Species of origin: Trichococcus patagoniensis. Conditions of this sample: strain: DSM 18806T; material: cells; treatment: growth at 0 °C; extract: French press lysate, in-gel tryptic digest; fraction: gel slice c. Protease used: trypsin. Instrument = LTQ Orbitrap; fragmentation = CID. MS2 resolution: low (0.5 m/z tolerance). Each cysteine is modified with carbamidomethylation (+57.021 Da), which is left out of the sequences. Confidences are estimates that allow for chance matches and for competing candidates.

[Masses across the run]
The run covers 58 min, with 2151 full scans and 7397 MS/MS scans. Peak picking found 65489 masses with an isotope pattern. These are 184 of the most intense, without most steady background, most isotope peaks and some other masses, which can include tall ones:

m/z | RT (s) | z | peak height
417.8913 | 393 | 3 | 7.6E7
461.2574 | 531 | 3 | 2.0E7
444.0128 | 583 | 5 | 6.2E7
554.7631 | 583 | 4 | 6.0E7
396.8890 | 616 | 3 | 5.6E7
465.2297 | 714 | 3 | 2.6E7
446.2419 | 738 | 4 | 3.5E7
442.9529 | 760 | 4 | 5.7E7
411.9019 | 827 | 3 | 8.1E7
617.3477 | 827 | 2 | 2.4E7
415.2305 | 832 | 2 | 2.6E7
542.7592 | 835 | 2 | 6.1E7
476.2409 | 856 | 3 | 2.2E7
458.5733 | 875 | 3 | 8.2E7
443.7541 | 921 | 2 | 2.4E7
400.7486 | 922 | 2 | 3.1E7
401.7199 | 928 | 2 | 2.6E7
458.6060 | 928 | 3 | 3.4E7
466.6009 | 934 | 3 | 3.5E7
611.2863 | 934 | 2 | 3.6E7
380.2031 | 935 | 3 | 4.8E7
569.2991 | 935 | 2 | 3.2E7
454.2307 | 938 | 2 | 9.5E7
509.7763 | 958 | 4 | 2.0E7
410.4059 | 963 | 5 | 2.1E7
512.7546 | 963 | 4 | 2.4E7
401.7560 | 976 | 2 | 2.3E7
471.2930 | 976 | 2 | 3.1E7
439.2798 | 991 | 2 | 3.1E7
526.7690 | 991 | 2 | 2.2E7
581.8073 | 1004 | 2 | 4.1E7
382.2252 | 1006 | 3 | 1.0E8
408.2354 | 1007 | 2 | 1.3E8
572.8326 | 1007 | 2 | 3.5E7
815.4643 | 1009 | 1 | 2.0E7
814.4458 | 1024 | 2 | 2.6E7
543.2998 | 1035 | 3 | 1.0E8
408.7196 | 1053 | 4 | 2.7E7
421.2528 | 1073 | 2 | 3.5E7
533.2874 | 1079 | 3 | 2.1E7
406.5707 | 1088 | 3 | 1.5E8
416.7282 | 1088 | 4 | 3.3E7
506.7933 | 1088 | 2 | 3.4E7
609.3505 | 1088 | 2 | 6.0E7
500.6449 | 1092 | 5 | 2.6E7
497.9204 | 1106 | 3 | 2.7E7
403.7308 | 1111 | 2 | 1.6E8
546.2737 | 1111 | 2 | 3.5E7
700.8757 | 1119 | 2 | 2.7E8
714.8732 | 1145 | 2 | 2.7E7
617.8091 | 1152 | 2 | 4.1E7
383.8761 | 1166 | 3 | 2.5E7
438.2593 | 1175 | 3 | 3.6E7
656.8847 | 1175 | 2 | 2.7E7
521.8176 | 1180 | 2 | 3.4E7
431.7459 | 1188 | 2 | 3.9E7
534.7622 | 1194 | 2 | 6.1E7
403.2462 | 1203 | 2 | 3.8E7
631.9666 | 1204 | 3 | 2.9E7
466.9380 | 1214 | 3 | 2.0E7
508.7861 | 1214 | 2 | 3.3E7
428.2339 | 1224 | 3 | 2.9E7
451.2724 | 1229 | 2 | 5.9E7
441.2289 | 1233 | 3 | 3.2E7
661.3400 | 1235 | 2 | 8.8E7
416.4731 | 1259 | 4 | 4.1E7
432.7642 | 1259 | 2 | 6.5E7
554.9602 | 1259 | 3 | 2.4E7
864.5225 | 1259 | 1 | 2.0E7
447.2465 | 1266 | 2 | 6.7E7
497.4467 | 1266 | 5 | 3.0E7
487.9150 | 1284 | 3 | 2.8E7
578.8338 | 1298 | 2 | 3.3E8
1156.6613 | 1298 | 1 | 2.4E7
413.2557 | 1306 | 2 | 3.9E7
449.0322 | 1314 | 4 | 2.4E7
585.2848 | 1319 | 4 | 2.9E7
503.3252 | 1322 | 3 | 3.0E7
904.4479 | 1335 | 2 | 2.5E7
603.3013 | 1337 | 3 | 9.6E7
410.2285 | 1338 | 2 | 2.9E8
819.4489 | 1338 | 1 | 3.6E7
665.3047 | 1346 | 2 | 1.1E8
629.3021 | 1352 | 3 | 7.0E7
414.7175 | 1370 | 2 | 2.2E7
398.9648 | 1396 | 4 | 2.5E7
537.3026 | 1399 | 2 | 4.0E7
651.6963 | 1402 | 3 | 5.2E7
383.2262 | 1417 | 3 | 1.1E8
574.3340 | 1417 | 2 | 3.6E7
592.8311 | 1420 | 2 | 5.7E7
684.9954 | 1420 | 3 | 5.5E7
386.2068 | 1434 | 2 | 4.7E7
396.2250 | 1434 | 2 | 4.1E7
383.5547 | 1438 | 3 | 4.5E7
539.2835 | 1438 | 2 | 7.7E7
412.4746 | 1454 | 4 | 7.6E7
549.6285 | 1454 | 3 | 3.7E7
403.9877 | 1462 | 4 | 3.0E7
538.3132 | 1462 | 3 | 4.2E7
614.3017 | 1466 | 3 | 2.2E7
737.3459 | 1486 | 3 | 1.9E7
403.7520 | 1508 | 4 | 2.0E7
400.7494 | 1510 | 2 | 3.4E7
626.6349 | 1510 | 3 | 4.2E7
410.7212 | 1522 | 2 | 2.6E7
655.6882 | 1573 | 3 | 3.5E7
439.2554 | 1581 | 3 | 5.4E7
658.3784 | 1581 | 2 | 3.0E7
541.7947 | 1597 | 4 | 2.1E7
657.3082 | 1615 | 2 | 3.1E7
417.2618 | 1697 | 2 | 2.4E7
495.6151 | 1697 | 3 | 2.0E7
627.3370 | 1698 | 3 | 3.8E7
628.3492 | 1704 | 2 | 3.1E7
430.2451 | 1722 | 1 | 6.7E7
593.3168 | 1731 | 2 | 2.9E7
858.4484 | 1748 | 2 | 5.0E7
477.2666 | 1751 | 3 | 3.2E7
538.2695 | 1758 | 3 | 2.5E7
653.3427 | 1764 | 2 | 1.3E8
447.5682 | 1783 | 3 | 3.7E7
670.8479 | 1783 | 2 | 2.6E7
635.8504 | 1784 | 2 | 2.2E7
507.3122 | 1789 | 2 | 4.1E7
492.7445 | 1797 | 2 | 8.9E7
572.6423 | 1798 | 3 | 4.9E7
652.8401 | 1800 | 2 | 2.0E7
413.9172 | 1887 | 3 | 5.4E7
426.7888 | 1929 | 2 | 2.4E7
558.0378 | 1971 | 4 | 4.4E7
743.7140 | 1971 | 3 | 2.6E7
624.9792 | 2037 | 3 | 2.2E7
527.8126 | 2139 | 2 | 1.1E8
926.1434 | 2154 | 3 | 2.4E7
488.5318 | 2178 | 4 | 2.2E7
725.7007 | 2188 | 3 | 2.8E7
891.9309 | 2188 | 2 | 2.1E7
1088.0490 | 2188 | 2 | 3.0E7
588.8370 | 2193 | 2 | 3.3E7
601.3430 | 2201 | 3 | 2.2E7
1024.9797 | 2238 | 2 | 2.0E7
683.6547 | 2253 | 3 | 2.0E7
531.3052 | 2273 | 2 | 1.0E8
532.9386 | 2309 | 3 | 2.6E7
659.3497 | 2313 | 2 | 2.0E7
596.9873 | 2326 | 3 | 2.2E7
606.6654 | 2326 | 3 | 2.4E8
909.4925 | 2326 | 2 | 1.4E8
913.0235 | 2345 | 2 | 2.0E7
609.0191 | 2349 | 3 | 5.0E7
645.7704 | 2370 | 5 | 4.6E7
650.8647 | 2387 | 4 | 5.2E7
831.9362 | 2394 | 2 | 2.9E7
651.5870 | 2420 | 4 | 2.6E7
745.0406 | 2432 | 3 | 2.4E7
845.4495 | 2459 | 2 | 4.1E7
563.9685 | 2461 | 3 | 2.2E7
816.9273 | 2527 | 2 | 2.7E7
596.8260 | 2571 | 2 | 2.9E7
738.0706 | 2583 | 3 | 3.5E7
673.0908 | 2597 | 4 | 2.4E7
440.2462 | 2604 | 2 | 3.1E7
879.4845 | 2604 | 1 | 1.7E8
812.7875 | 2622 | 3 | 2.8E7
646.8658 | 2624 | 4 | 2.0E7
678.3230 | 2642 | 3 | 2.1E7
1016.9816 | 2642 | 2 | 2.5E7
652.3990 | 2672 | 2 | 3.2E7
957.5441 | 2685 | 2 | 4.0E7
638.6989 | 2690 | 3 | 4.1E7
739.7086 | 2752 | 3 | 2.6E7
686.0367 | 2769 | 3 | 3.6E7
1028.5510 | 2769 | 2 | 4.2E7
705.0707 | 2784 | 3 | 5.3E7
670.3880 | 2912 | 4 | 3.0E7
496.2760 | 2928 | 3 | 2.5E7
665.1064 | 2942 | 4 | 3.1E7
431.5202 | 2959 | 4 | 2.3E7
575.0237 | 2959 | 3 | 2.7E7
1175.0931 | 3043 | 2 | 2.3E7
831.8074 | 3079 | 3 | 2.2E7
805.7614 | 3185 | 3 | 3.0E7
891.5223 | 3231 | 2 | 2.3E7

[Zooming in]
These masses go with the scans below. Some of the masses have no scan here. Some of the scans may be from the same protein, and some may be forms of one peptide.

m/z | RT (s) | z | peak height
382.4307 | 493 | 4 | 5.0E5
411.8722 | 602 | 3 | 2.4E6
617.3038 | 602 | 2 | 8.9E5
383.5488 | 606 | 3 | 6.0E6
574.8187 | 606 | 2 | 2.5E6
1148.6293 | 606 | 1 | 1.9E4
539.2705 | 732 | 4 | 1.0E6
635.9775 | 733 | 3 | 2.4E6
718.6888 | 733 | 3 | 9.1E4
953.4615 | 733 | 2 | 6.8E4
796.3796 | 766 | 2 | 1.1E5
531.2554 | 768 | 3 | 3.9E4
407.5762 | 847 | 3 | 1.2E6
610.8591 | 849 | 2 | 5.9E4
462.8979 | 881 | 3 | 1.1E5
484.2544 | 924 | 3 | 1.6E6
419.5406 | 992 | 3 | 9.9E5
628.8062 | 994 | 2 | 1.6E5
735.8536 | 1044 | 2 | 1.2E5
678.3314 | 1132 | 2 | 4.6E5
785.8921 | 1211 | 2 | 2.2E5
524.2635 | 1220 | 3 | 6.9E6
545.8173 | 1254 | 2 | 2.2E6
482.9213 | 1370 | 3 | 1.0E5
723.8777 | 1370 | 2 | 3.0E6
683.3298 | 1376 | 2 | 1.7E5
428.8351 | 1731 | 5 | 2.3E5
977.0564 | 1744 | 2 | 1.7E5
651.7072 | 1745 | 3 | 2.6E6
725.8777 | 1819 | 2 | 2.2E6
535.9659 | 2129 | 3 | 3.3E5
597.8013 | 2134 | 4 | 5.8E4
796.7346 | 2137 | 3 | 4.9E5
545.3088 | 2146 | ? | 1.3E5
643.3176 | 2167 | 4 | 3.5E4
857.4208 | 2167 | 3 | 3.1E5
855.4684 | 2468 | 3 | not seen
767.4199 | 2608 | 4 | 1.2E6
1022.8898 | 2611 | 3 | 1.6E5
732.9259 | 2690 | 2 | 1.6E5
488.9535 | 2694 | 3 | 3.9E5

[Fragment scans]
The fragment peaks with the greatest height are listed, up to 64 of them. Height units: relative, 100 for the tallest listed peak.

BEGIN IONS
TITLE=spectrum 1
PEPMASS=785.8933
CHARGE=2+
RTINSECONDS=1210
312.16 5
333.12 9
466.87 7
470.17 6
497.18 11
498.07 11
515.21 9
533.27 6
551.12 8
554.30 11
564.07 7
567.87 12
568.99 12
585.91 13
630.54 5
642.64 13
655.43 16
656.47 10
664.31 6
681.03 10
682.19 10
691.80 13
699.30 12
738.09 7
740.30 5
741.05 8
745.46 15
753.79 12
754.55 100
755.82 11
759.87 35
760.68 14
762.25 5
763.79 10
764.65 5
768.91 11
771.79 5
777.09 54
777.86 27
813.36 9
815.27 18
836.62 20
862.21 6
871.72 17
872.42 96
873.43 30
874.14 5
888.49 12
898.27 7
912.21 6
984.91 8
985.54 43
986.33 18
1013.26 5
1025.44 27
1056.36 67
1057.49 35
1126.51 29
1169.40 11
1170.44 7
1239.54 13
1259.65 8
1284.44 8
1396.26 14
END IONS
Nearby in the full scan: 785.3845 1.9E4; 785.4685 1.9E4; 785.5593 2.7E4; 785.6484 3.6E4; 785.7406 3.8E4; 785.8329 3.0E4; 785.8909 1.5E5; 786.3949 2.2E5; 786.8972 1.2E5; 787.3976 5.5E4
Interpreted peaks:
312.16,y2 +HR
554.30,y5 +GGQ
655.43,y6 +T
815.27,y7 +C
872.42,y8 +G
985.54,y9 +I
1056.36,y10 +A
1169.40,y11 +I
691.80,y13^2+ +VN
515.21,b5
699.30,b7 +AI
1259.65,b13
682.19,b7-17
898.27,b9-18
497.18,y4 or b5-18
777.09,parent-18^2+
873.43,y8 M+1
1057.49,y10 M+1
1170.44,y11 M+1
Possible peptides: {"TSVNIAIGCTGGQHR": "near certain"}
Source protein: UPF0042 nucleotide-binding protein (C8U37_106123, A0A2T5IME8)

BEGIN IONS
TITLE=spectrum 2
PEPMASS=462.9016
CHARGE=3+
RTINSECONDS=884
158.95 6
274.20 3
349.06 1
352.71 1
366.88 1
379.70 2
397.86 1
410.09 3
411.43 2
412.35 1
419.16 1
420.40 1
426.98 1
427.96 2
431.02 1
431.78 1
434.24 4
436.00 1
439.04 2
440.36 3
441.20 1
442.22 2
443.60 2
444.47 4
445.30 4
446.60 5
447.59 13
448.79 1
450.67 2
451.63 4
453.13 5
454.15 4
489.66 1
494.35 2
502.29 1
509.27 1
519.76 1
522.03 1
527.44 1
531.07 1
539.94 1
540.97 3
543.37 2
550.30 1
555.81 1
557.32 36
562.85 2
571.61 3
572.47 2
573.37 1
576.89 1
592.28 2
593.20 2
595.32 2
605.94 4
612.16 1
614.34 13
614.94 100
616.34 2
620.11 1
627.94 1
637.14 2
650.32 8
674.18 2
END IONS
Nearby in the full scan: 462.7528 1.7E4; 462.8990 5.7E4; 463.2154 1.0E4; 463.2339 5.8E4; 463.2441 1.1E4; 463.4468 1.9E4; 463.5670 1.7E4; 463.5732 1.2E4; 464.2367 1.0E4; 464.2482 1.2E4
Interpreted peaks:
447.59,y4
451.63,y9^2+
614.94,y12^2+ +DPD
650.32,y13^2+ +A
274.20,b3 +SAD
557.32,b6 or y11^2+
448.79,y4 M+1
Possible peptides: {"SADPDALNGVDGKK": "very likely"}
Source protein: PepS aminopeptidase (C8U37_11095, A0A2T5IK37)

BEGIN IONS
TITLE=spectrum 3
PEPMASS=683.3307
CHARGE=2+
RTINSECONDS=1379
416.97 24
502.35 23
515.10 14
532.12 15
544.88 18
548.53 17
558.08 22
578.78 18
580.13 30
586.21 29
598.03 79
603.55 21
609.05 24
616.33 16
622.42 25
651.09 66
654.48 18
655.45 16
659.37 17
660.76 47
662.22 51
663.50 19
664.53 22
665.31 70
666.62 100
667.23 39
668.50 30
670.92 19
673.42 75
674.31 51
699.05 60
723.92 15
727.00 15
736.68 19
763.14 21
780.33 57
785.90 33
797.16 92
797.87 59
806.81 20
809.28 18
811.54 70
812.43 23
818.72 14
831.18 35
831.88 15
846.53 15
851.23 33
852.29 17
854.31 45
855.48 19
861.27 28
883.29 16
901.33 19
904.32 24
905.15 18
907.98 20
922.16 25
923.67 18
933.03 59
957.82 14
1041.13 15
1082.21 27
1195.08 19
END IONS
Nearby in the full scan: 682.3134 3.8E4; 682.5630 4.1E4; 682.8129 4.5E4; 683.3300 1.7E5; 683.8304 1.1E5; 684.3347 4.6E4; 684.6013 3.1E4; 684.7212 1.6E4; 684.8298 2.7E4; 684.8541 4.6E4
Interpreted peaks:
580.13,y5
667.23,y6 +S
780.33,y7 +L
851.23,y8 +A
922.16,y9 +A
1082.21,y10 +C
598.03,y11^2+ +I
515.10,b5
586.21,b6 +A
901.33,b9 +LSD
904.32,y9-18
883.29,b9-18
852.29,y8 M+1
Possible peptides: {"AVICAALSDGTCK": "near certain"}
Source protein: 3-phosphoshikimate 1-carboxyvinyltransferase (aroA, A0A2T5IN57)

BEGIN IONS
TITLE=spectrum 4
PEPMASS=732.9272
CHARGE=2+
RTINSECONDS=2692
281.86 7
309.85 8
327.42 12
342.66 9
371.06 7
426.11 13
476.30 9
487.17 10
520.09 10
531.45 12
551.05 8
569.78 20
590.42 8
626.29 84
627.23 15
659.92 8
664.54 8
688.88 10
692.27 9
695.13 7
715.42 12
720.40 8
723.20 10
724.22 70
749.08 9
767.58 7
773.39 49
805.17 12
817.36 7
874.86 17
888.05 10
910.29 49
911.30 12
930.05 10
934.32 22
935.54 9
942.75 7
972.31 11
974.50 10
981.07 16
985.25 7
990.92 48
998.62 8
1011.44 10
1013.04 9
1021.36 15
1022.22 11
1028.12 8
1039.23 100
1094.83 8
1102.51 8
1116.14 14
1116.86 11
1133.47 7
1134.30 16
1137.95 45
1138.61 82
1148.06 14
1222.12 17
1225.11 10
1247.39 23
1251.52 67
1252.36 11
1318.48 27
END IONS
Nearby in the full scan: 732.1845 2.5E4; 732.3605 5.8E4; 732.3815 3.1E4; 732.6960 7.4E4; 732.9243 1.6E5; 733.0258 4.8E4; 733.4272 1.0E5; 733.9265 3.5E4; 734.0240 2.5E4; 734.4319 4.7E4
Interpreted peaks:
773.39,y7
910.29,y8 +H
1039.23,y9 +E
520.09,y9^2+
1138.61,y10 +V
569.78,y10^2+
1251.52,y11 +I
626.29,y11^2+
426.11,b4
692.27,b6 +EH
805.17,b7 +I
934.32,b8 +E
1021.36,b9 +S
1134.30,b10 +L
1247.39,b11 +I
1318.48,b12 +A
309.85,b3-17
724.22,parent-18^2+
911.30,y8 M+1
1022.22,b9 M+1
1252.36,y11 M+1
Possible peptides: {"NVIVEHIESLIAK": "near certain"}
Source protein: UDP-N-acetylglucosamine 1-carboxyvinyltransferase (murA, A0A2T5IF24)

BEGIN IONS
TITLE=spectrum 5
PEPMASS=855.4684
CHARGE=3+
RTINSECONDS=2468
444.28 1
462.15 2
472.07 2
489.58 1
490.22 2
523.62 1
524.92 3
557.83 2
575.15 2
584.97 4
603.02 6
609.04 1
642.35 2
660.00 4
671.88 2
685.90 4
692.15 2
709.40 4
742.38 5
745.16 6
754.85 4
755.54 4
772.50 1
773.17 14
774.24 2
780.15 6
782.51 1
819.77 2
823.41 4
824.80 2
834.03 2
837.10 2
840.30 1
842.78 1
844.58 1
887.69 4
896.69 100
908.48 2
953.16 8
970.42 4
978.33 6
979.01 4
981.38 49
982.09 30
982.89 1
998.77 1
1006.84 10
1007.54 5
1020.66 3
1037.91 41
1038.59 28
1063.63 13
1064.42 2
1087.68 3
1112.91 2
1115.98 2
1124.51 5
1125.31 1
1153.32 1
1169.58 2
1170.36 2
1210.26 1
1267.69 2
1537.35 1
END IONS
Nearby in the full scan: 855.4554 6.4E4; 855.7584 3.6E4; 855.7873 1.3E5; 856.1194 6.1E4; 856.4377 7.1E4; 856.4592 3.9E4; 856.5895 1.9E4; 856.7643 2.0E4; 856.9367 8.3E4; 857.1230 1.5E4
Interpreted peaks:
524.92,y4
896.69,y16^2+
981.38,y18^2+ +GL
1037.91,y19^2+ +I
1087.68,y20^2+ +V
490.22,b5
603.02,b6 +I
660.00,b7 +G
773.17,b8 +L
472.07,b5-18
584.97,b6-18
575.15,a6
774.24,b8 M+1
Possible peptides: {"FGEGVIGLPGGCFLGPRPIDQHIK": "very likely"}
Source protein: UDP-N-acetylglucosamine 1-carboxyvinyltransferase (murA, A0A2T5IF24)

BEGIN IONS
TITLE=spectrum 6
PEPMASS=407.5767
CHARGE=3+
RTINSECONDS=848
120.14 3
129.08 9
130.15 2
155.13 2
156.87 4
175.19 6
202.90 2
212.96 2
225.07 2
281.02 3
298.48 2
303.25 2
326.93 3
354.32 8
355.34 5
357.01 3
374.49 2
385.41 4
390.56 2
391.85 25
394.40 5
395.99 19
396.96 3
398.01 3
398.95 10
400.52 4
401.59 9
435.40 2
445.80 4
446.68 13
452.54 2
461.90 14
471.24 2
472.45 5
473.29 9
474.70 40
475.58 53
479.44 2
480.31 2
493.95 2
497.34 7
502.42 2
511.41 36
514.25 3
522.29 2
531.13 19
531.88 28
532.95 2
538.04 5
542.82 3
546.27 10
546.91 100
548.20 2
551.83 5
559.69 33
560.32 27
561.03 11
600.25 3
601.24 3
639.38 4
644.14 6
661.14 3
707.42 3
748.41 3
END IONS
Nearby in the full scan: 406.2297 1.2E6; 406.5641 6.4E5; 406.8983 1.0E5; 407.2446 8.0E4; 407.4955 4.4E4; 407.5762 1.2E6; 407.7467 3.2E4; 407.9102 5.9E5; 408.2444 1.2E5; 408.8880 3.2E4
Interpreted peaks:
175.19,y1 +R
303.25,y2 +K
473.29,y4 +GI
560.32,y5 +S
707.42,y6 +F
354.32,y6^2+
461.90,y8^2+ +TN
511.41,y9^2+ +V
546.91,y10^2+ +A
514.25,b5
748.41,b7 +FS
401.59,parent-18^3+
120.14,imm F
Possible peptides: {"KAVTNFSGIKR": "near certain"}
Source protein: Cell division protein ZapA (C8U37_109130, A0A2T5IKL0)

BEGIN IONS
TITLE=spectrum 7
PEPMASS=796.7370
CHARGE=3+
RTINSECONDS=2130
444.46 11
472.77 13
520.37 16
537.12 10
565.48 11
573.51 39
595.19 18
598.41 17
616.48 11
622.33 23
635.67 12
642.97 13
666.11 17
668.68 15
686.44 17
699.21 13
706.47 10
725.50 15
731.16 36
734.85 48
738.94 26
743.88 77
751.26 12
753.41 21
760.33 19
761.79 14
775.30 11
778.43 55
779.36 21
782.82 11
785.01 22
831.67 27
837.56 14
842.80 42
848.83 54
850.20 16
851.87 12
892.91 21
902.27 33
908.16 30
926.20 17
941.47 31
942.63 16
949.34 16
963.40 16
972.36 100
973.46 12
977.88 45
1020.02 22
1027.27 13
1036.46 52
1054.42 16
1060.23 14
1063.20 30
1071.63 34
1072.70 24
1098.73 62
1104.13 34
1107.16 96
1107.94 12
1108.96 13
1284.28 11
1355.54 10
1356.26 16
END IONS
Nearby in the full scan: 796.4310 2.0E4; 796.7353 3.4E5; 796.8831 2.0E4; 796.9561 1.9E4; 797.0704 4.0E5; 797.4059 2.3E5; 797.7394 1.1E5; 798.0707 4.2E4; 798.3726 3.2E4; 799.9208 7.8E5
Interpreted peaks:
686.44,y6
642.97,y12^2+
850.20,y16^2+
1104.13,b10
851.87,b16^2+
908.16,b17^2+ +L
972.36,b18^2+ +Q
1036.46,b19^2+ +Q
1071.63,b20^2+ +A
1107.16,b21^2+ +A
778.43,b15-18^2+
842.80,b16-18^2+
963.40,b18-18^2+
734.85,b14-18^2+ or y14-18^2+
743.88,y14^2+ or b14^2+
902.27,y8 or b8
Possible peptides: {"DKESQTVNAMPATISELQQAAR": "near certain"}
Source protein: Cell division protein ZapA (C8U37_109130, A0A2T5IKL0)

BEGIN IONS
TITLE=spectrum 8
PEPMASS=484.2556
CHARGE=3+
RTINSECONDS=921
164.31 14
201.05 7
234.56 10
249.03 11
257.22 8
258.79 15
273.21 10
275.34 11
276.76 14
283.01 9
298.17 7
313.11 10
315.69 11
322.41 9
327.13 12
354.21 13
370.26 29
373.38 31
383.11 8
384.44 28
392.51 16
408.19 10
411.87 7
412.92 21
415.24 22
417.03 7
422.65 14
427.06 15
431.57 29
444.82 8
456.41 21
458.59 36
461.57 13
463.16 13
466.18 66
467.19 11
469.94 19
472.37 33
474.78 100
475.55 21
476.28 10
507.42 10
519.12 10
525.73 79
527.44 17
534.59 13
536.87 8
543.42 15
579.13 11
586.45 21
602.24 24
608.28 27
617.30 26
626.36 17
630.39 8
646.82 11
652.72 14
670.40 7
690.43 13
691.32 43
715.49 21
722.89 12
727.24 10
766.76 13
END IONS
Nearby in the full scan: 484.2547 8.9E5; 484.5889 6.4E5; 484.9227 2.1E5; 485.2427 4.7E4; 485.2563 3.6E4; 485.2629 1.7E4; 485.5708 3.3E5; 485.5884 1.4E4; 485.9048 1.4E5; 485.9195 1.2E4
Interpreted peaks:
474.78,y8^2+
525.73,y9^2+ +T
646.82,y12^2+ +GEG
690.43,y13^2+ +S
715.49,b8
466.18,b10^2+ +DT
327.13,b4-18
Possible peptides: {"ASGEGTIVDTIYPK": "very likely"}
Source protein: UDP-N-acetylglucosamine 1-carboxyvinyltransferase (murA, A0A2T5IF24)

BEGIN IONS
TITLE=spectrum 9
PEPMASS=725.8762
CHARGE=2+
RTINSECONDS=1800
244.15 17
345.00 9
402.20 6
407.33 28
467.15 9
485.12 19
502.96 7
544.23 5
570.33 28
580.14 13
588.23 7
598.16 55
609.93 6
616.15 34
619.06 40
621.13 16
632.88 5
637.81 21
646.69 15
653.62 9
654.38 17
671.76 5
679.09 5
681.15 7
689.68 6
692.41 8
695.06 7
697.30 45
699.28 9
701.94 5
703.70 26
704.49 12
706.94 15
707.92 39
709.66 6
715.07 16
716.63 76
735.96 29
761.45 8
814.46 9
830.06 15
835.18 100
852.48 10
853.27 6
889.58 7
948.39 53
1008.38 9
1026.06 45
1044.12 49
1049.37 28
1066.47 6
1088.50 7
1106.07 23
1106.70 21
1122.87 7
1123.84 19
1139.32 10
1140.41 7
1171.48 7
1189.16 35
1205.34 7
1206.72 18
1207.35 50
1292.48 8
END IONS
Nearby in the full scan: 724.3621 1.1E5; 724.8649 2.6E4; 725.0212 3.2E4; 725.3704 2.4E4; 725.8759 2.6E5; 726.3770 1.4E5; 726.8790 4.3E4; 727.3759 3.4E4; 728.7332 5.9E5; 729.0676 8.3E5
Interpreted peaks:
244.15,y2 +PK
621.13,y5 +TIY
835.18,y7 +VD
948.39,y8 +I
1049.37,y9 +T
1292.48,y12 +GEG
646.69,y12^2+
345.00,b4
402.20,b5 +G
502.96,b6 +T
616.15,b7 +I
715.07,b8 +V
830.06,b9 +D
1044.12,b11 +TI
1207.35,b12 +Y
1088.50,y10-18
637.81,y12-18^2+
681.15,y13-18^2+
485.12,b6-18
598.16,b7-18
697.30,b8-18
588.23,a7
716.63,parent-18^2+
Possible peptides: {"ASGEGTIVDTIYPK": "near certain"}
Source protein: UDP-N-acetylglucosamine 1-carboxyvinyltransferase (murA, A0A2T5IF24)

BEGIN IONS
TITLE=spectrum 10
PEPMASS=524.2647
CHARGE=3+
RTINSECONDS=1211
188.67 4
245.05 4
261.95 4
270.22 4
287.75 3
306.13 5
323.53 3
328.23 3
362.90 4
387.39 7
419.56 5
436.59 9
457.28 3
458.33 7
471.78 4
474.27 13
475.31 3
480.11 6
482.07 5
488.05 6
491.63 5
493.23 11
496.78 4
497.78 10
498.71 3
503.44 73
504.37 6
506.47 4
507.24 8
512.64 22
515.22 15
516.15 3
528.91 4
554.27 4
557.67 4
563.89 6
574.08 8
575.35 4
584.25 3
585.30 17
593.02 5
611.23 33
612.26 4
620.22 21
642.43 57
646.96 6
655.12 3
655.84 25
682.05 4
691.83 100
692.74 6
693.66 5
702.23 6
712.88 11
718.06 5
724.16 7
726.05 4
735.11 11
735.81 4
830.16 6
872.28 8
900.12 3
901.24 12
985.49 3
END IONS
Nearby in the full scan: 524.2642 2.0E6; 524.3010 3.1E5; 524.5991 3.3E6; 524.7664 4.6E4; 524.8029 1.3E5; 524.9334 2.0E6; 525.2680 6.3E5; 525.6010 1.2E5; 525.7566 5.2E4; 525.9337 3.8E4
The same neutral mass as scan 1, in a different charge state and at about the same time. The peaks in common include that scan's b5, y5, y8, y9 and y13^2+.
Interpreted peaks:
554.27,y5
872.28,y8 +GCT
436.59,y8^2+
985.49,y9 +I
493.23,y9^2+
585.30,y11^2+ +IA
642.43,y12^2+ +N
691.83,y13^2+ +V
735.11,y14^2+ +S
515.22,b5
516.15,b5 M+1
Possible peptides: {"TSVNIAIGCTGGQHR": "near certain"}
Source protein: UPF0042 nucleotide-binding protein (C8U37_106123, A0A2T5IME8)

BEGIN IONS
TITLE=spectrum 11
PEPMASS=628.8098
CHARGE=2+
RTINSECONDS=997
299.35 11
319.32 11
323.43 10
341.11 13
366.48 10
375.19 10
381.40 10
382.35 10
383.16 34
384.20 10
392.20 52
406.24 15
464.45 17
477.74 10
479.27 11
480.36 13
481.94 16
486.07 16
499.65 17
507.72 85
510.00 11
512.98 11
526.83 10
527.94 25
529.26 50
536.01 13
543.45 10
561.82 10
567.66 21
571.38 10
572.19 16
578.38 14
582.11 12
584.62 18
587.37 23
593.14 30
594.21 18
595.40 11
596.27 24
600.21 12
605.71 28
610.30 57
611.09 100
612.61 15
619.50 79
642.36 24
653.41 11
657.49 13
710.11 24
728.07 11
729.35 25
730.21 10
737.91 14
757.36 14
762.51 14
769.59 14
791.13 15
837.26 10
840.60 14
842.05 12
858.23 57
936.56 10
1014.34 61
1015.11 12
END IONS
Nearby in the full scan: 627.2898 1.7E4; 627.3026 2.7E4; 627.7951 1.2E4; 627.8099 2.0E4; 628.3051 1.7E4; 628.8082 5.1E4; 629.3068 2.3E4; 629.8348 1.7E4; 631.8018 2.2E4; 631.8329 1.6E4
Interpreted peaks:
392.20,y3 +GCR
529.26,y4 +H
642.36,y5 +L
729.35,y6 +S
858.23,y7 +E
479.27,y8^2+ +V
1014.34,y9 +G
507.72,y9^2+
375.19,y3-17
619.50,parent-18^2+
730.21,y6 M+1
Possible peptides: {"IEGVESLHGCR": "near certain"}
Source protein: UDP-N-acetylglucosamine 1-carboxyvinyltransferase (murA, A0A2T5IF24)

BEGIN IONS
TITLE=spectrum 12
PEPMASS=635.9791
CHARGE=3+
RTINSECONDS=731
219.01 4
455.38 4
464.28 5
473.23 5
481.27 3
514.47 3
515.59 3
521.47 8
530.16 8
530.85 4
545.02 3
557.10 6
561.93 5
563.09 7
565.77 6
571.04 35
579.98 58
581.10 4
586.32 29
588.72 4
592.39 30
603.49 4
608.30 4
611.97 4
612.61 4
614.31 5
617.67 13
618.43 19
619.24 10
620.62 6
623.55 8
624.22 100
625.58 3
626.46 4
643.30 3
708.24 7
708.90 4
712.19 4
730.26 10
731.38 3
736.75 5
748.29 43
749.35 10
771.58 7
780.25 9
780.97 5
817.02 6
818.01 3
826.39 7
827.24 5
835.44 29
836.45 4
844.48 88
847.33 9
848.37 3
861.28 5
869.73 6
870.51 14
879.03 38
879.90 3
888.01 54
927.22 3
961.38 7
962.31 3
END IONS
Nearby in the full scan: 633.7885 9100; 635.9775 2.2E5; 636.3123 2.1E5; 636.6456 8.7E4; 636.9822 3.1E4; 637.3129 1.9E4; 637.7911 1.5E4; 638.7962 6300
Interpreted peaks:
219.01,y2 +SI
619.24,y6
748.29,y7 +E
847.33,y8 +V
961.38,y9 +N
481.27,y9^2+
588.72,y11^2+ +SQ
643.30,b6
730.26,b7 +S
530.16,b10^2+ +SQN
579.98,b11^2+ +V
708.24,b13^2+ +EK
736.75,b14^2+ +G
780.25,b15^2+ +S
844.48,b16^2+ +Q
888.01,b17^2+ +S
592.39,b17^3+
835.44,b16-18^2+
879.03,b17-18^2+
521.47,b10-18^2+ or b10-17^2+
731.38,b7 M+1
749.35,y7 M+1
848.37,y8 M+1
962.31,y9 M+1
Possible peptides: {"EGKAEQSSQNVEKGSQSI": "near certain"}
Source protein: Glycerol-3-phosphate dehydrogenase [NAD(P)+] (gpsA, A0A2T5IME9)

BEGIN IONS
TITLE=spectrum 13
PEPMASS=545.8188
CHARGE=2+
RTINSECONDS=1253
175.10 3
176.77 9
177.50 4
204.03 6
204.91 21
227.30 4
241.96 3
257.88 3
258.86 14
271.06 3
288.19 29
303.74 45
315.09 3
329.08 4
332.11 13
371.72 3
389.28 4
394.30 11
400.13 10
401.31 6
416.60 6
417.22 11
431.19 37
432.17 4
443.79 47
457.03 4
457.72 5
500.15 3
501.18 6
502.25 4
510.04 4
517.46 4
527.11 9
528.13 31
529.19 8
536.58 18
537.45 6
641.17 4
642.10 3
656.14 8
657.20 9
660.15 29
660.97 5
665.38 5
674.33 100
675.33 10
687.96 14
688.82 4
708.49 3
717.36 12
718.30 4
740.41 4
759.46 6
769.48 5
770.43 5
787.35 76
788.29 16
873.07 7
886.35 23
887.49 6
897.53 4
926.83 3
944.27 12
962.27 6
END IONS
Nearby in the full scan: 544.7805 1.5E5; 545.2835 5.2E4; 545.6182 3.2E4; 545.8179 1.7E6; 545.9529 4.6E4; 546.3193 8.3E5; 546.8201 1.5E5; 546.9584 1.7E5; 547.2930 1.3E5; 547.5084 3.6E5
Interpreted peaks:
332.11,y3 +NAK
431.19,y4 +V
674.33,y6 +KD
787.35,y7 +I
394.30,y7^2+
886.35,y8 +V
443.79,y8^2+
204.91,b2 +GF
303.74,b3 +V
417.22,b4 +I
660.15,b6 +KD
759.46,b7 +V
944.27,b9 +NA
315.09,y3-17
656.14,y6-18
657.20,y6-17
527.11,b5-18
176.77,a2
528.13,b5-17 or y5-18
536.58,parent-18^2+
432.17,y4 M+1
660.97,b6 M+1
675.33,y6 M+1
788.29,y7 M+1
887.49,y8 M+1
Possible peptides: {"GFVIKDVNAK": "near certain"}
Source protein: Uncharacterized protein YutD (C8U37_112110, A0A2T5IJ31)

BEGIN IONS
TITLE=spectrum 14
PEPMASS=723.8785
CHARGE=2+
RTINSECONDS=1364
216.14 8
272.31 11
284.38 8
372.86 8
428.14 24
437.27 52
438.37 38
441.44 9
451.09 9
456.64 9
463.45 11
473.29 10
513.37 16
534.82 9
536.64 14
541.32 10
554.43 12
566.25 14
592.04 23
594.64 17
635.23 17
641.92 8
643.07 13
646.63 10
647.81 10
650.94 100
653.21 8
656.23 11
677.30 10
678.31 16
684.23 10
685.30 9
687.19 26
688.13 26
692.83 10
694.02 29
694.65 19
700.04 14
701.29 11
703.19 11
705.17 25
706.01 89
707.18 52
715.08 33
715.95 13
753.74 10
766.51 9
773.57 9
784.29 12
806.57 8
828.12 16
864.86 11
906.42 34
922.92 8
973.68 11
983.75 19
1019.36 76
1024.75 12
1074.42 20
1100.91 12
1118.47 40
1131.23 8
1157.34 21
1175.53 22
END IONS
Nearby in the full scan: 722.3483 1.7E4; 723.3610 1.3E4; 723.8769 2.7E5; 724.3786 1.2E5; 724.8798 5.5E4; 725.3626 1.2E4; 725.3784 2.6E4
Interpreted peaks:
906.42,y8
1019.36,y9 +I
1118.47,y10 +V
216.14,b2 +SQ
428.14,b4 +LV
541.32,b5 +I
656.23,b6 +D
1074.42,b10
1175.53,b11 +T
715.08,parent-18^2+
Possible peptides: {"SQLVIDTSETTPR": "near certain"}
Source protein: UPF0042 nucleotide-binding protein (C8U37_106123, A0A2T5IME8)

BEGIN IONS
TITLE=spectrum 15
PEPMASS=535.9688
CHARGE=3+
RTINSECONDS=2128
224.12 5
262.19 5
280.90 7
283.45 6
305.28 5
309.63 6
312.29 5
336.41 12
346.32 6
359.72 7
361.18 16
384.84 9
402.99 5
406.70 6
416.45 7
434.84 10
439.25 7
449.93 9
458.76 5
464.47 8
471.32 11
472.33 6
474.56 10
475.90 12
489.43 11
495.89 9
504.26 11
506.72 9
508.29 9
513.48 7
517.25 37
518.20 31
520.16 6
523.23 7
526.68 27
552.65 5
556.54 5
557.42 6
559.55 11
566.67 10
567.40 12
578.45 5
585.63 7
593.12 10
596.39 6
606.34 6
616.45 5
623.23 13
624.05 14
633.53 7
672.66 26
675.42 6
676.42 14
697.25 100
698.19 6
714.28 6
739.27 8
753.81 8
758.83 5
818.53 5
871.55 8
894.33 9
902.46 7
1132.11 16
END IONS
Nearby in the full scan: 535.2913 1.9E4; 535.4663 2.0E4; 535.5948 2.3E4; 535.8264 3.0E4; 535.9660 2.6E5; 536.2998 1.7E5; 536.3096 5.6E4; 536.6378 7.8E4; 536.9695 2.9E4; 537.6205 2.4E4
Interpreted peaks:
262.19,y2 +SR
361.18,y3 +V
624.05,y11^2+
697.25,y12^2+ +F
753.81,y13^2+ +I
675.42,b6
517.25,b9^2+ +KDD
566.67,b10^2+ +V
623.23,b11^2+ +L
672.66,b12^2+ +V
508.29,b9-18^2+
Possible peptides: {"VIFLDSKDDVLVSR": "near certain"}
Source protein: UPF0042 nucleotide-binding protein (C8U37_106123, A0A2T5IME8)

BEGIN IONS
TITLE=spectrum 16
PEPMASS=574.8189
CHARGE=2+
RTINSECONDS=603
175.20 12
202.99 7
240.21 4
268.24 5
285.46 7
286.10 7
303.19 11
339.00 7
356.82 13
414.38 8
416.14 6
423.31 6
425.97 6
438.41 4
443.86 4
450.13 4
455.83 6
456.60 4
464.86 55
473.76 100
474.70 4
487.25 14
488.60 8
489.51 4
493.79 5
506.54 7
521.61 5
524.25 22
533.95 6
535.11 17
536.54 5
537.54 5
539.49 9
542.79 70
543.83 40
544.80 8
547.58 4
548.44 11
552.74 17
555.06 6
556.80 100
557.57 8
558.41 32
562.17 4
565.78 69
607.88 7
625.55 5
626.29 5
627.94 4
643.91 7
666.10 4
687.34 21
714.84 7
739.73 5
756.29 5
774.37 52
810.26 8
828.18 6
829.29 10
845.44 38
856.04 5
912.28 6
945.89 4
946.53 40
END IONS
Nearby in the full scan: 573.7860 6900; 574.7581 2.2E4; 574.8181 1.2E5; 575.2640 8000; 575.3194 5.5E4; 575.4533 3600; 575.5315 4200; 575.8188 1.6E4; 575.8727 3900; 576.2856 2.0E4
Interpreted peaks:
303.19,y2 +KR
416.14,y3 +L
487.25,y4 +A
558.41,y5 +A
687.34,y6 +E
774.37,y7 +S
845.44,y8 +A
423.31,y8^2+
946.53,y9 +T
473.76,y9^2+
524.25,y10^2+ +T
202.99,b2 +TT
175.20,y1 or a2
565.78,parent-18^2+
Possible peptides: {"TTTASEAALKR": "near certain"}
Source protein: Cell division protein ZapA (C8U37_109130, A0A2T5IKL0)

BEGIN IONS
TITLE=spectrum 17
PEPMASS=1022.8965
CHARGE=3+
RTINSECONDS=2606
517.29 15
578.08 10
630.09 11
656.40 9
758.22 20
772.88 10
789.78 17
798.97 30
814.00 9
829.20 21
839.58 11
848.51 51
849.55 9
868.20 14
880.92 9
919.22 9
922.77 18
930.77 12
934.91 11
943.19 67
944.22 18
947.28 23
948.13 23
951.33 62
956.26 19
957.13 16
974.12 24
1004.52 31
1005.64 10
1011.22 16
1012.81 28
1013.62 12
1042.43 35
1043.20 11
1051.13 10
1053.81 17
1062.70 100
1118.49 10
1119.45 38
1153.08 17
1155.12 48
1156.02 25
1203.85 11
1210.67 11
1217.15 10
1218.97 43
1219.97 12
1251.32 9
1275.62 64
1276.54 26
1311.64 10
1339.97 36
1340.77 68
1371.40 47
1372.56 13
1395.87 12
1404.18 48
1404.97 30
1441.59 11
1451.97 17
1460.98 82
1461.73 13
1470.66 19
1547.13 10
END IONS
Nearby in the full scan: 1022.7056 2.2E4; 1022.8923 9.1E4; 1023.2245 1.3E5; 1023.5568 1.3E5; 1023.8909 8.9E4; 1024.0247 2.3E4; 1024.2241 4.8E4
Interpreted peaks:
517.29,y4
630.09,y5 +L
758.22,y6 +Q
829.20,y7 +A
943.19,y8 +N
1042.43,y9 +V
1371.40,y12 +SEL
1470.66,y13 +V
1011.22,y18^2+
934.91,y26^3+
578.08,b5
948.13,b9
656.40,b12^2+ +PEH
798.97,b15^2+ +LTA
848.51,b16^2+ +V
956.26,b18^2+ +SE
1012.81,b19^2+ +L
1062.70,b20^2+ +V
1119.45,b21^2+ +N
1155.12,b22^2+ +A
1218.97,b23^2+ +Q
1275.62,b24^2+ +L
1339.97,b25^2+ +E
1404.18,b26^2+ +Q
1460.98,b27^2+ +I
974.12,b27^3+
789.78,b15-18^2+
947.28,y17^2+ or b18-18^2+
944.22,y8 M+1
1372.56,y12 M+1
Possible peptides: {"TYTIVGNKAPEHLTAVSELVNAQLEQIK": "near certain"}
Source protein: Cell division protein ZapA (C8U37_109130, A0A2T5IKL0)

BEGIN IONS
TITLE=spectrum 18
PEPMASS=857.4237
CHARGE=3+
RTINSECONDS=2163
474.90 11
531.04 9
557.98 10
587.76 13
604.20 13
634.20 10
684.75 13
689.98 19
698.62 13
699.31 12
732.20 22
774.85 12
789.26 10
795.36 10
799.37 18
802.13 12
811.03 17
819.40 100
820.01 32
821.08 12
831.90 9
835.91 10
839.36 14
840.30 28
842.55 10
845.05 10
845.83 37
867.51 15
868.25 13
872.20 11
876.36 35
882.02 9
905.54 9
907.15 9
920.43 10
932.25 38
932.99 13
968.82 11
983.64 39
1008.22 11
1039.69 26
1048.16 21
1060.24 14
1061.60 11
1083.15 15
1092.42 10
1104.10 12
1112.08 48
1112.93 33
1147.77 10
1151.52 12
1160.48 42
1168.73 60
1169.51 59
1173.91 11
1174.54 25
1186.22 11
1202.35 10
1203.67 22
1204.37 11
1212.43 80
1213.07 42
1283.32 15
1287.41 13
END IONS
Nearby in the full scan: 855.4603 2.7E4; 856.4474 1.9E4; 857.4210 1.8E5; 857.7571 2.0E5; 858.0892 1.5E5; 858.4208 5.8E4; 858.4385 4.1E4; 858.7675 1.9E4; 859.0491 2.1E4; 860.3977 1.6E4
Interpreted peaks:
604.20,y5
732.20,y6 +Q
819.40,y7 +S
932.25,y8 +L
1060.24,y9 +Q
1174.54,y10 +N
587.76,y10^2+
1287.41,y11 +L
799.37,y13^2+ +YF
1092.42,y18^2+
872.20,b8
1283.32,b11 +TYF
698.62,b12^2+ +L
820.01,b14^2+ +NQ
876.36,b15^2+ +L
983.64,b17^2+ +SQ
1112.08,b19^2+ +EQ
1168.73,b20^2+ +L
1212.43,b21^2+ +S
Possible peptides: {"GVDDNKDQTYFLNQLSQEQLSK": "near certain"}
Source protein: tRNA-specific 2-thiouridylase MnmA (mnmA, A0A2T5IR89)

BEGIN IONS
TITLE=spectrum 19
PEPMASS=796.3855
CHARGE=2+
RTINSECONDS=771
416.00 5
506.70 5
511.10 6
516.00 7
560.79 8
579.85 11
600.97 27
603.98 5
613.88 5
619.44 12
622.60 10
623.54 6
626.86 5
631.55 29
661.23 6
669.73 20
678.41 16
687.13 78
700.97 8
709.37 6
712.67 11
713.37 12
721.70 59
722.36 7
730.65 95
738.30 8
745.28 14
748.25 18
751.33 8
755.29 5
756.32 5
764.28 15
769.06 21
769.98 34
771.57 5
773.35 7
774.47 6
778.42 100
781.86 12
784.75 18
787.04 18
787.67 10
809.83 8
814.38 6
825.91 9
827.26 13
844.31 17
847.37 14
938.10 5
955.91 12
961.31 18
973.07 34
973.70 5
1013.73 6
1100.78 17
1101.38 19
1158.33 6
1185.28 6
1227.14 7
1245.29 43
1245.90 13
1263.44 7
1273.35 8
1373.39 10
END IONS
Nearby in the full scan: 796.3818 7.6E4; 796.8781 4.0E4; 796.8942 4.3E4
Relative to scan 12, the neutral mass is about 314.16 Da lighter. Recurring here: that scan's y6, y7, y8 and y9. Shifted by that mass, divided by the ion's charge: scan 12's b17^2+ to 730.65 (b14^2+ here).
Interpreted peaks:
619.44,y6
748.25,y7 +E
847.37,y8 +V
961.31,y9 +N
1263.44,y12 +SSQ
745.28,b7
844.31,b8 +V
973.07,b9 +E
1101.38,b10 +K
1245.29,b12 +GS
1373.39,b13 +Q
730.65,b14^2+ +S
827.26,b8-17
579.85,b11^2+ or y11-18^2+
687.13,b13^2+ or y13-18^2+
Possible peptides: {"AEQSSQNVEKGSQSI": "near certain"}
Source protein: Glycerol-3-phosphate dehydrogenase [NAD(P)+] (gpsA, A0A2T5IME9)

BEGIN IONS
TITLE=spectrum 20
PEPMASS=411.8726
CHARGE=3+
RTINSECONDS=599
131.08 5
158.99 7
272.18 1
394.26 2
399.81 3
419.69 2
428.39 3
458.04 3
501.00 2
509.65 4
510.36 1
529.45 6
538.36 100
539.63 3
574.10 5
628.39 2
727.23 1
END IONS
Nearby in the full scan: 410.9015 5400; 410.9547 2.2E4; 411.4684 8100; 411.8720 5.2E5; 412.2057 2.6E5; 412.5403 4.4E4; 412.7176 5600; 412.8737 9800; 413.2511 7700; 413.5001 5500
Interpreted peaks:
628.39,y5
727.23,y6 +V
428.39,y7^2+ +Q
509.65,y8^2+ +Y
538.36,y9^2+ +G
574.10,y10^2+ +A
158.99,b2 +SA
131.08,a2
Possible peptides: {"SAGYQVNTTHR": "near certain"}
Source protein: UPF0042 nucleotide-binding protein (C8U37_106123, A0A2T5IME8)

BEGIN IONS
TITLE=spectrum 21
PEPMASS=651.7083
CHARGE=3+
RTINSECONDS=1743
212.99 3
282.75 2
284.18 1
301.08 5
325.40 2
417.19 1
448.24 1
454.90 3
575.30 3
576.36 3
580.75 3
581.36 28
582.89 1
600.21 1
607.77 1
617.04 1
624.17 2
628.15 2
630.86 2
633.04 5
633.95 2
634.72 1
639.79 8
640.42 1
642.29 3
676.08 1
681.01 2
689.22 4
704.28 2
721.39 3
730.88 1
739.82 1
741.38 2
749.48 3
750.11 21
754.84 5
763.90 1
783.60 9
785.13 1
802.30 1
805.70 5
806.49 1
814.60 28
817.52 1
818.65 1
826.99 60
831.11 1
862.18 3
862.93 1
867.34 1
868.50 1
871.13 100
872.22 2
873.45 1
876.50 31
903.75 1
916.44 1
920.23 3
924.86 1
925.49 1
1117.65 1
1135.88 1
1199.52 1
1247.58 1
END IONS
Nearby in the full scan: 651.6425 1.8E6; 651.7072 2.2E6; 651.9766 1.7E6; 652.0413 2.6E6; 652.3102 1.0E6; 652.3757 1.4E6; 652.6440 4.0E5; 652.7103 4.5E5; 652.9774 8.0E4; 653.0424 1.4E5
Interpreted peaks:
576.36,y6
721.39,y14^2+
750.11,y15^2+ +G
814.60,y16^2+ +E
871.13,y17^2+ +I
581.36,y17^3+
920.23,y18^2+ +V
212.99,b2 +LV
454.90,b4 +IE
633.04,b12^2+
Possible peptides: {"LVIEGNKPLNGEITISGAK": "near certain"}
Source protein: UDP-N-acetylglucosamine 1-carboxyvinyltransferase (murA, A0A2T5IF24)

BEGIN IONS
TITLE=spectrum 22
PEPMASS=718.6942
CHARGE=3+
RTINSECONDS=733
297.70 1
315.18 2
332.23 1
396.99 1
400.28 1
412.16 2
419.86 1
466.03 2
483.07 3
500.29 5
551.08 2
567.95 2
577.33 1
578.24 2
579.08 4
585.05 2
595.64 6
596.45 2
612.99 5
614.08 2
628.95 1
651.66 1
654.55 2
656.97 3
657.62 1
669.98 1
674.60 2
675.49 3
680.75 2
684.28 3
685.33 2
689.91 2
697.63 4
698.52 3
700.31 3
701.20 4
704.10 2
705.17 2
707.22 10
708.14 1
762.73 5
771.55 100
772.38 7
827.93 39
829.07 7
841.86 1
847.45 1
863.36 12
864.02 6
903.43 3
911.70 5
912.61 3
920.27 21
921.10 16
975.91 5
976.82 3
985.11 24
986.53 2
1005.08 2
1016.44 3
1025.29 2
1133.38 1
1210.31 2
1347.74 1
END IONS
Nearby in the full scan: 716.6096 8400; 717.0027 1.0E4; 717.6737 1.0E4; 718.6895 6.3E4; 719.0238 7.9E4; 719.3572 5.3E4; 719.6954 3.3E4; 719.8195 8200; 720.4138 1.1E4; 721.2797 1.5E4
Interpreted peaks:
771.55,y13^2+
827.93,y14^2+ +I
863.36,y15^2+ +A
920.27,y16^2+ +N
985.11,y17^2+ +E
500.29,b5
Possible peptides: {"NAENAIPPYTKNQEHDGKK": "very likely"}
Source protein: Cell division protein ZapA (C8U37_109130, A0A2T5IKL0)

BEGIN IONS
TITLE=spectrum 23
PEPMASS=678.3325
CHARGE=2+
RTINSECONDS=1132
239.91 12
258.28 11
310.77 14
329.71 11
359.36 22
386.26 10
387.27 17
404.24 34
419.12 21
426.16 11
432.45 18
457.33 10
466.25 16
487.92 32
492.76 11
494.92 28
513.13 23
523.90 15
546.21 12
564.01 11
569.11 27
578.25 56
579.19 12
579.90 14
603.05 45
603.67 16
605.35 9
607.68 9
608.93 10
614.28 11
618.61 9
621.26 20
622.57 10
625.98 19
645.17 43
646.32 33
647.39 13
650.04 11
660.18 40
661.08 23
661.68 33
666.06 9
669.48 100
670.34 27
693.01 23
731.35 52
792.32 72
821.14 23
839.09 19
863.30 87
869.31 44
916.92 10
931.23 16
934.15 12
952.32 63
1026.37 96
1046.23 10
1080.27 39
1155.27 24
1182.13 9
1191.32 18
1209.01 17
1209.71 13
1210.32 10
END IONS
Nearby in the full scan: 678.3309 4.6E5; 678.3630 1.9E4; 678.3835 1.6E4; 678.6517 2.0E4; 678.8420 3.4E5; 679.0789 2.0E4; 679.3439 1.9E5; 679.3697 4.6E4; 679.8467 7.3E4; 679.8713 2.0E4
Interpreted peaks:
404.24,y3 +QEK
645.17,y5 +QL
792.32,y6 +M[+15.9949]
863.30,y7 +A
1026.37,y8 +Y
1155.27,y9 +E
578.25,y9^2+
564.01,b5
839.09,b7 +M[+15.9949]Q
952.32,b8 +L
1080.27,b9 +Q
546.21,b5-18
821.14,b7-18
1191.32,b10-18
669.48,parent-18^2+
Possible peptides: {"LSEYAM[+15.9949]QLQEK": "near certain"}
Source protein: Small ribosomal subunit protein uS4 (rpsD, A0A2T5IR70)

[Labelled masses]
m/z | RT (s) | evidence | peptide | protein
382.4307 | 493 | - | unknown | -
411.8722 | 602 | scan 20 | SAGYQVNTTHR | UPF0042 nucleotide-binding protein (A0A2T5IME8)
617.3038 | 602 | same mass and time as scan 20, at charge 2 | SAGYQVNTTHR | UPF0042 nucleotide-binding protein (A0A2T5IME8)
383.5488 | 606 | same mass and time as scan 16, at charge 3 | TTTASEAALKR | Cell division protein ZapA (A0A2T5IKL0)
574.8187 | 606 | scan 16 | TTTASEAALKR | Cell division protein ZapA (A0A2T5IKL0)
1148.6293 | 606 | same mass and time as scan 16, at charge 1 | TTTASEAALKR | Cell division protein ZapA (A0A2T5IKL0)
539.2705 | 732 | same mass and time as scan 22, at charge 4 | NAENAIPPYTKNQEHDGKK | Cell division protein ZapA (A0A2T5IKL0)
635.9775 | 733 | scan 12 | EGKAEQSSQNVEKGSQSI | gpsA
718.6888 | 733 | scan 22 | NAENAIPPYTKNQEHDGKK | Cell division protein ZapA (A0A2T5IKL0)
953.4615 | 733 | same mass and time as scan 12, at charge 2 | EGKAEQSSQNVEKGSQSI | gpsA
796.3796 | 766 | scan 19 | AEQSSQNVEKGSQSI | gpsA
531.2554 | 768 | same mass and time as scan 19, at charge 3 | AEQSSQNVEKGSQSI | gpsA
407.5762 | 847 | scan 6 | KAVTNFSGIKR | Cell division protein ZapA (A0A2T5IKL0)
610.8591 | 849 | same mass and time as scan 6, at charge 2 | KAVTNFSGIKR | Cell division protein ZapA (A0A2T5IKL0)
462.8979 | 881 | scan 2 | SADPDALNGVDGKK | PepS aminopeptidase (A0A2T5IK37)
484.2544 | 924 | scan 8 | ASGEGTIVDTIYPK | murA
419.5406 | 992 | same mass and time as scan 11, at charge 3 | IEGVESLHGCR | murA
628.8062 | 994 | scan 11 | IEGVESLHGCR | murA
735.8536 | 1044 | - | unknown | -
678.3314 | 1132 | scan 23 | LSEYAM[+15.9949]QLQEK | rpsD
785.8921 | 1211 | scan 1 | TSVNIAIGCTGGQHR | UPF0042 nucleotide-binding protein (A0A2T5IME8)
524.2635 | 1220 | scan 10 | TSVNIAIGCTGGQHR | UPF0042 nucleotide-binding protein (A0A2T5IME8)
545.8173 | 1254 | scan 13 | GFVIKDVNAK | Uncharacterized protein YutD (A0A2T5IJ31)
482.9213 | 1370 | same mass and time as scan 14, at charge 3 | SQLVIDTSETTPR | UPF0042 nucleotide-binding protein (A0A2T5IME8)
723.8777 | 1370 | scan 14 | SQLVIDTSETTPR | UPF0042 nucleotide-binding protein (A0A2T5IME8)
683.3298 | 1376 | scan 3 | AVICAALSDGTCK | aroA
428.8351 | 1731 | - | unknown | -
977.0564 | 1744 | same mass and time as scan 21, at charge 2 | LVIEGNKPLNGEITISGAK | murA
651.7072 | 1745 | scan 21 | LVIEGNKPLNGEITISGAK | murA
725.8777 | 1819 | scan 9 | ASGEGTIVDTIYPK | murA
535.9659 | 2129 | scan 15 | VIFLDSKDDVLVSR | UPF0042 nucleotide-binding protein (A0A2T5IME8)
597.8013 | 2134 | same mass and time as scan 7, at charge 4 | DKESQTVNAMPATISELQQAAR | Cell division protein ZapA (A0A2T5IKL0)
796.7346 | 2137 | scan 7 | DKESQTVNAMPATISELQQAAR | Cell division protein ZapA (A0A2T5IKL0)
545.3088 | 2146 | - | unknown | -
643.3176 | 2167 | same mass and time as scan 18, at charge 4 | GVDDNKDQTYFLNQLSQEQLSK | mnmA
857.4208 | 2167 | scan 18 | GVDDNKDQTYFLNQLSQEQLSK | mnmA
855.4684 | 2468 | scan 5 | FGEGVIGLPGGCFLGPRPIDQHIK | murA
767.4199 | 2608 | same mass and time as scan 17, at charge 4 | TYTIVGNKAPEHLTAVSELVNAQLEQIK | Cell division protein ZapA (A0A2T5IKL0)
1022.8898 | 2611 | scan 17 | TYTIVGNKAPEHLTAVSELVNAQLEQIK | Cell division protein ZapA (A0A2T5IKL0)
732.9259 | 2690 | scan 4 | NVIVEHIESLIAK | murA
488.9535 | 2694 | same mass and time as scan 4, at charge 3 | NVIVEHIESLIAK | murA

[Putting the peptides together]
- Scans 1, 10, 14, 15 and 20: 4 peptides of UPF0042 nucleotide-binding protein (C8U37_106123, A0A2T5IME8). These scans cover residues 89-102, 137-149, 246-260 and 274-284 of its 296 residues.
- Scans 4, 5, 8, 9, 11 and 21: 5 peptides of UDP-N-acetylglucosamine 1-carboxyvinyltransferase (murA, A0A2T5IF24). These scans cover residues 4-22, 107-130, 219-229, 257-269 and 320-333 of its 423 residues.
- Scans 6, 7, 16, 17 and 22: 5 peptides of Cell division protein ZapA (C8U37_109130, A0A2T5IKL0). These scans cover residues 16-43, 169-201, 218-228 and 244-262 of its 262 residues.
- Scans 12 and 19: 2 peptides of Glycerol-3-phosphate dehydrogenase [NAD(P)+] (gpsA, A0A2T5IME9). These scans cover residues 331-348 of its 348 residues.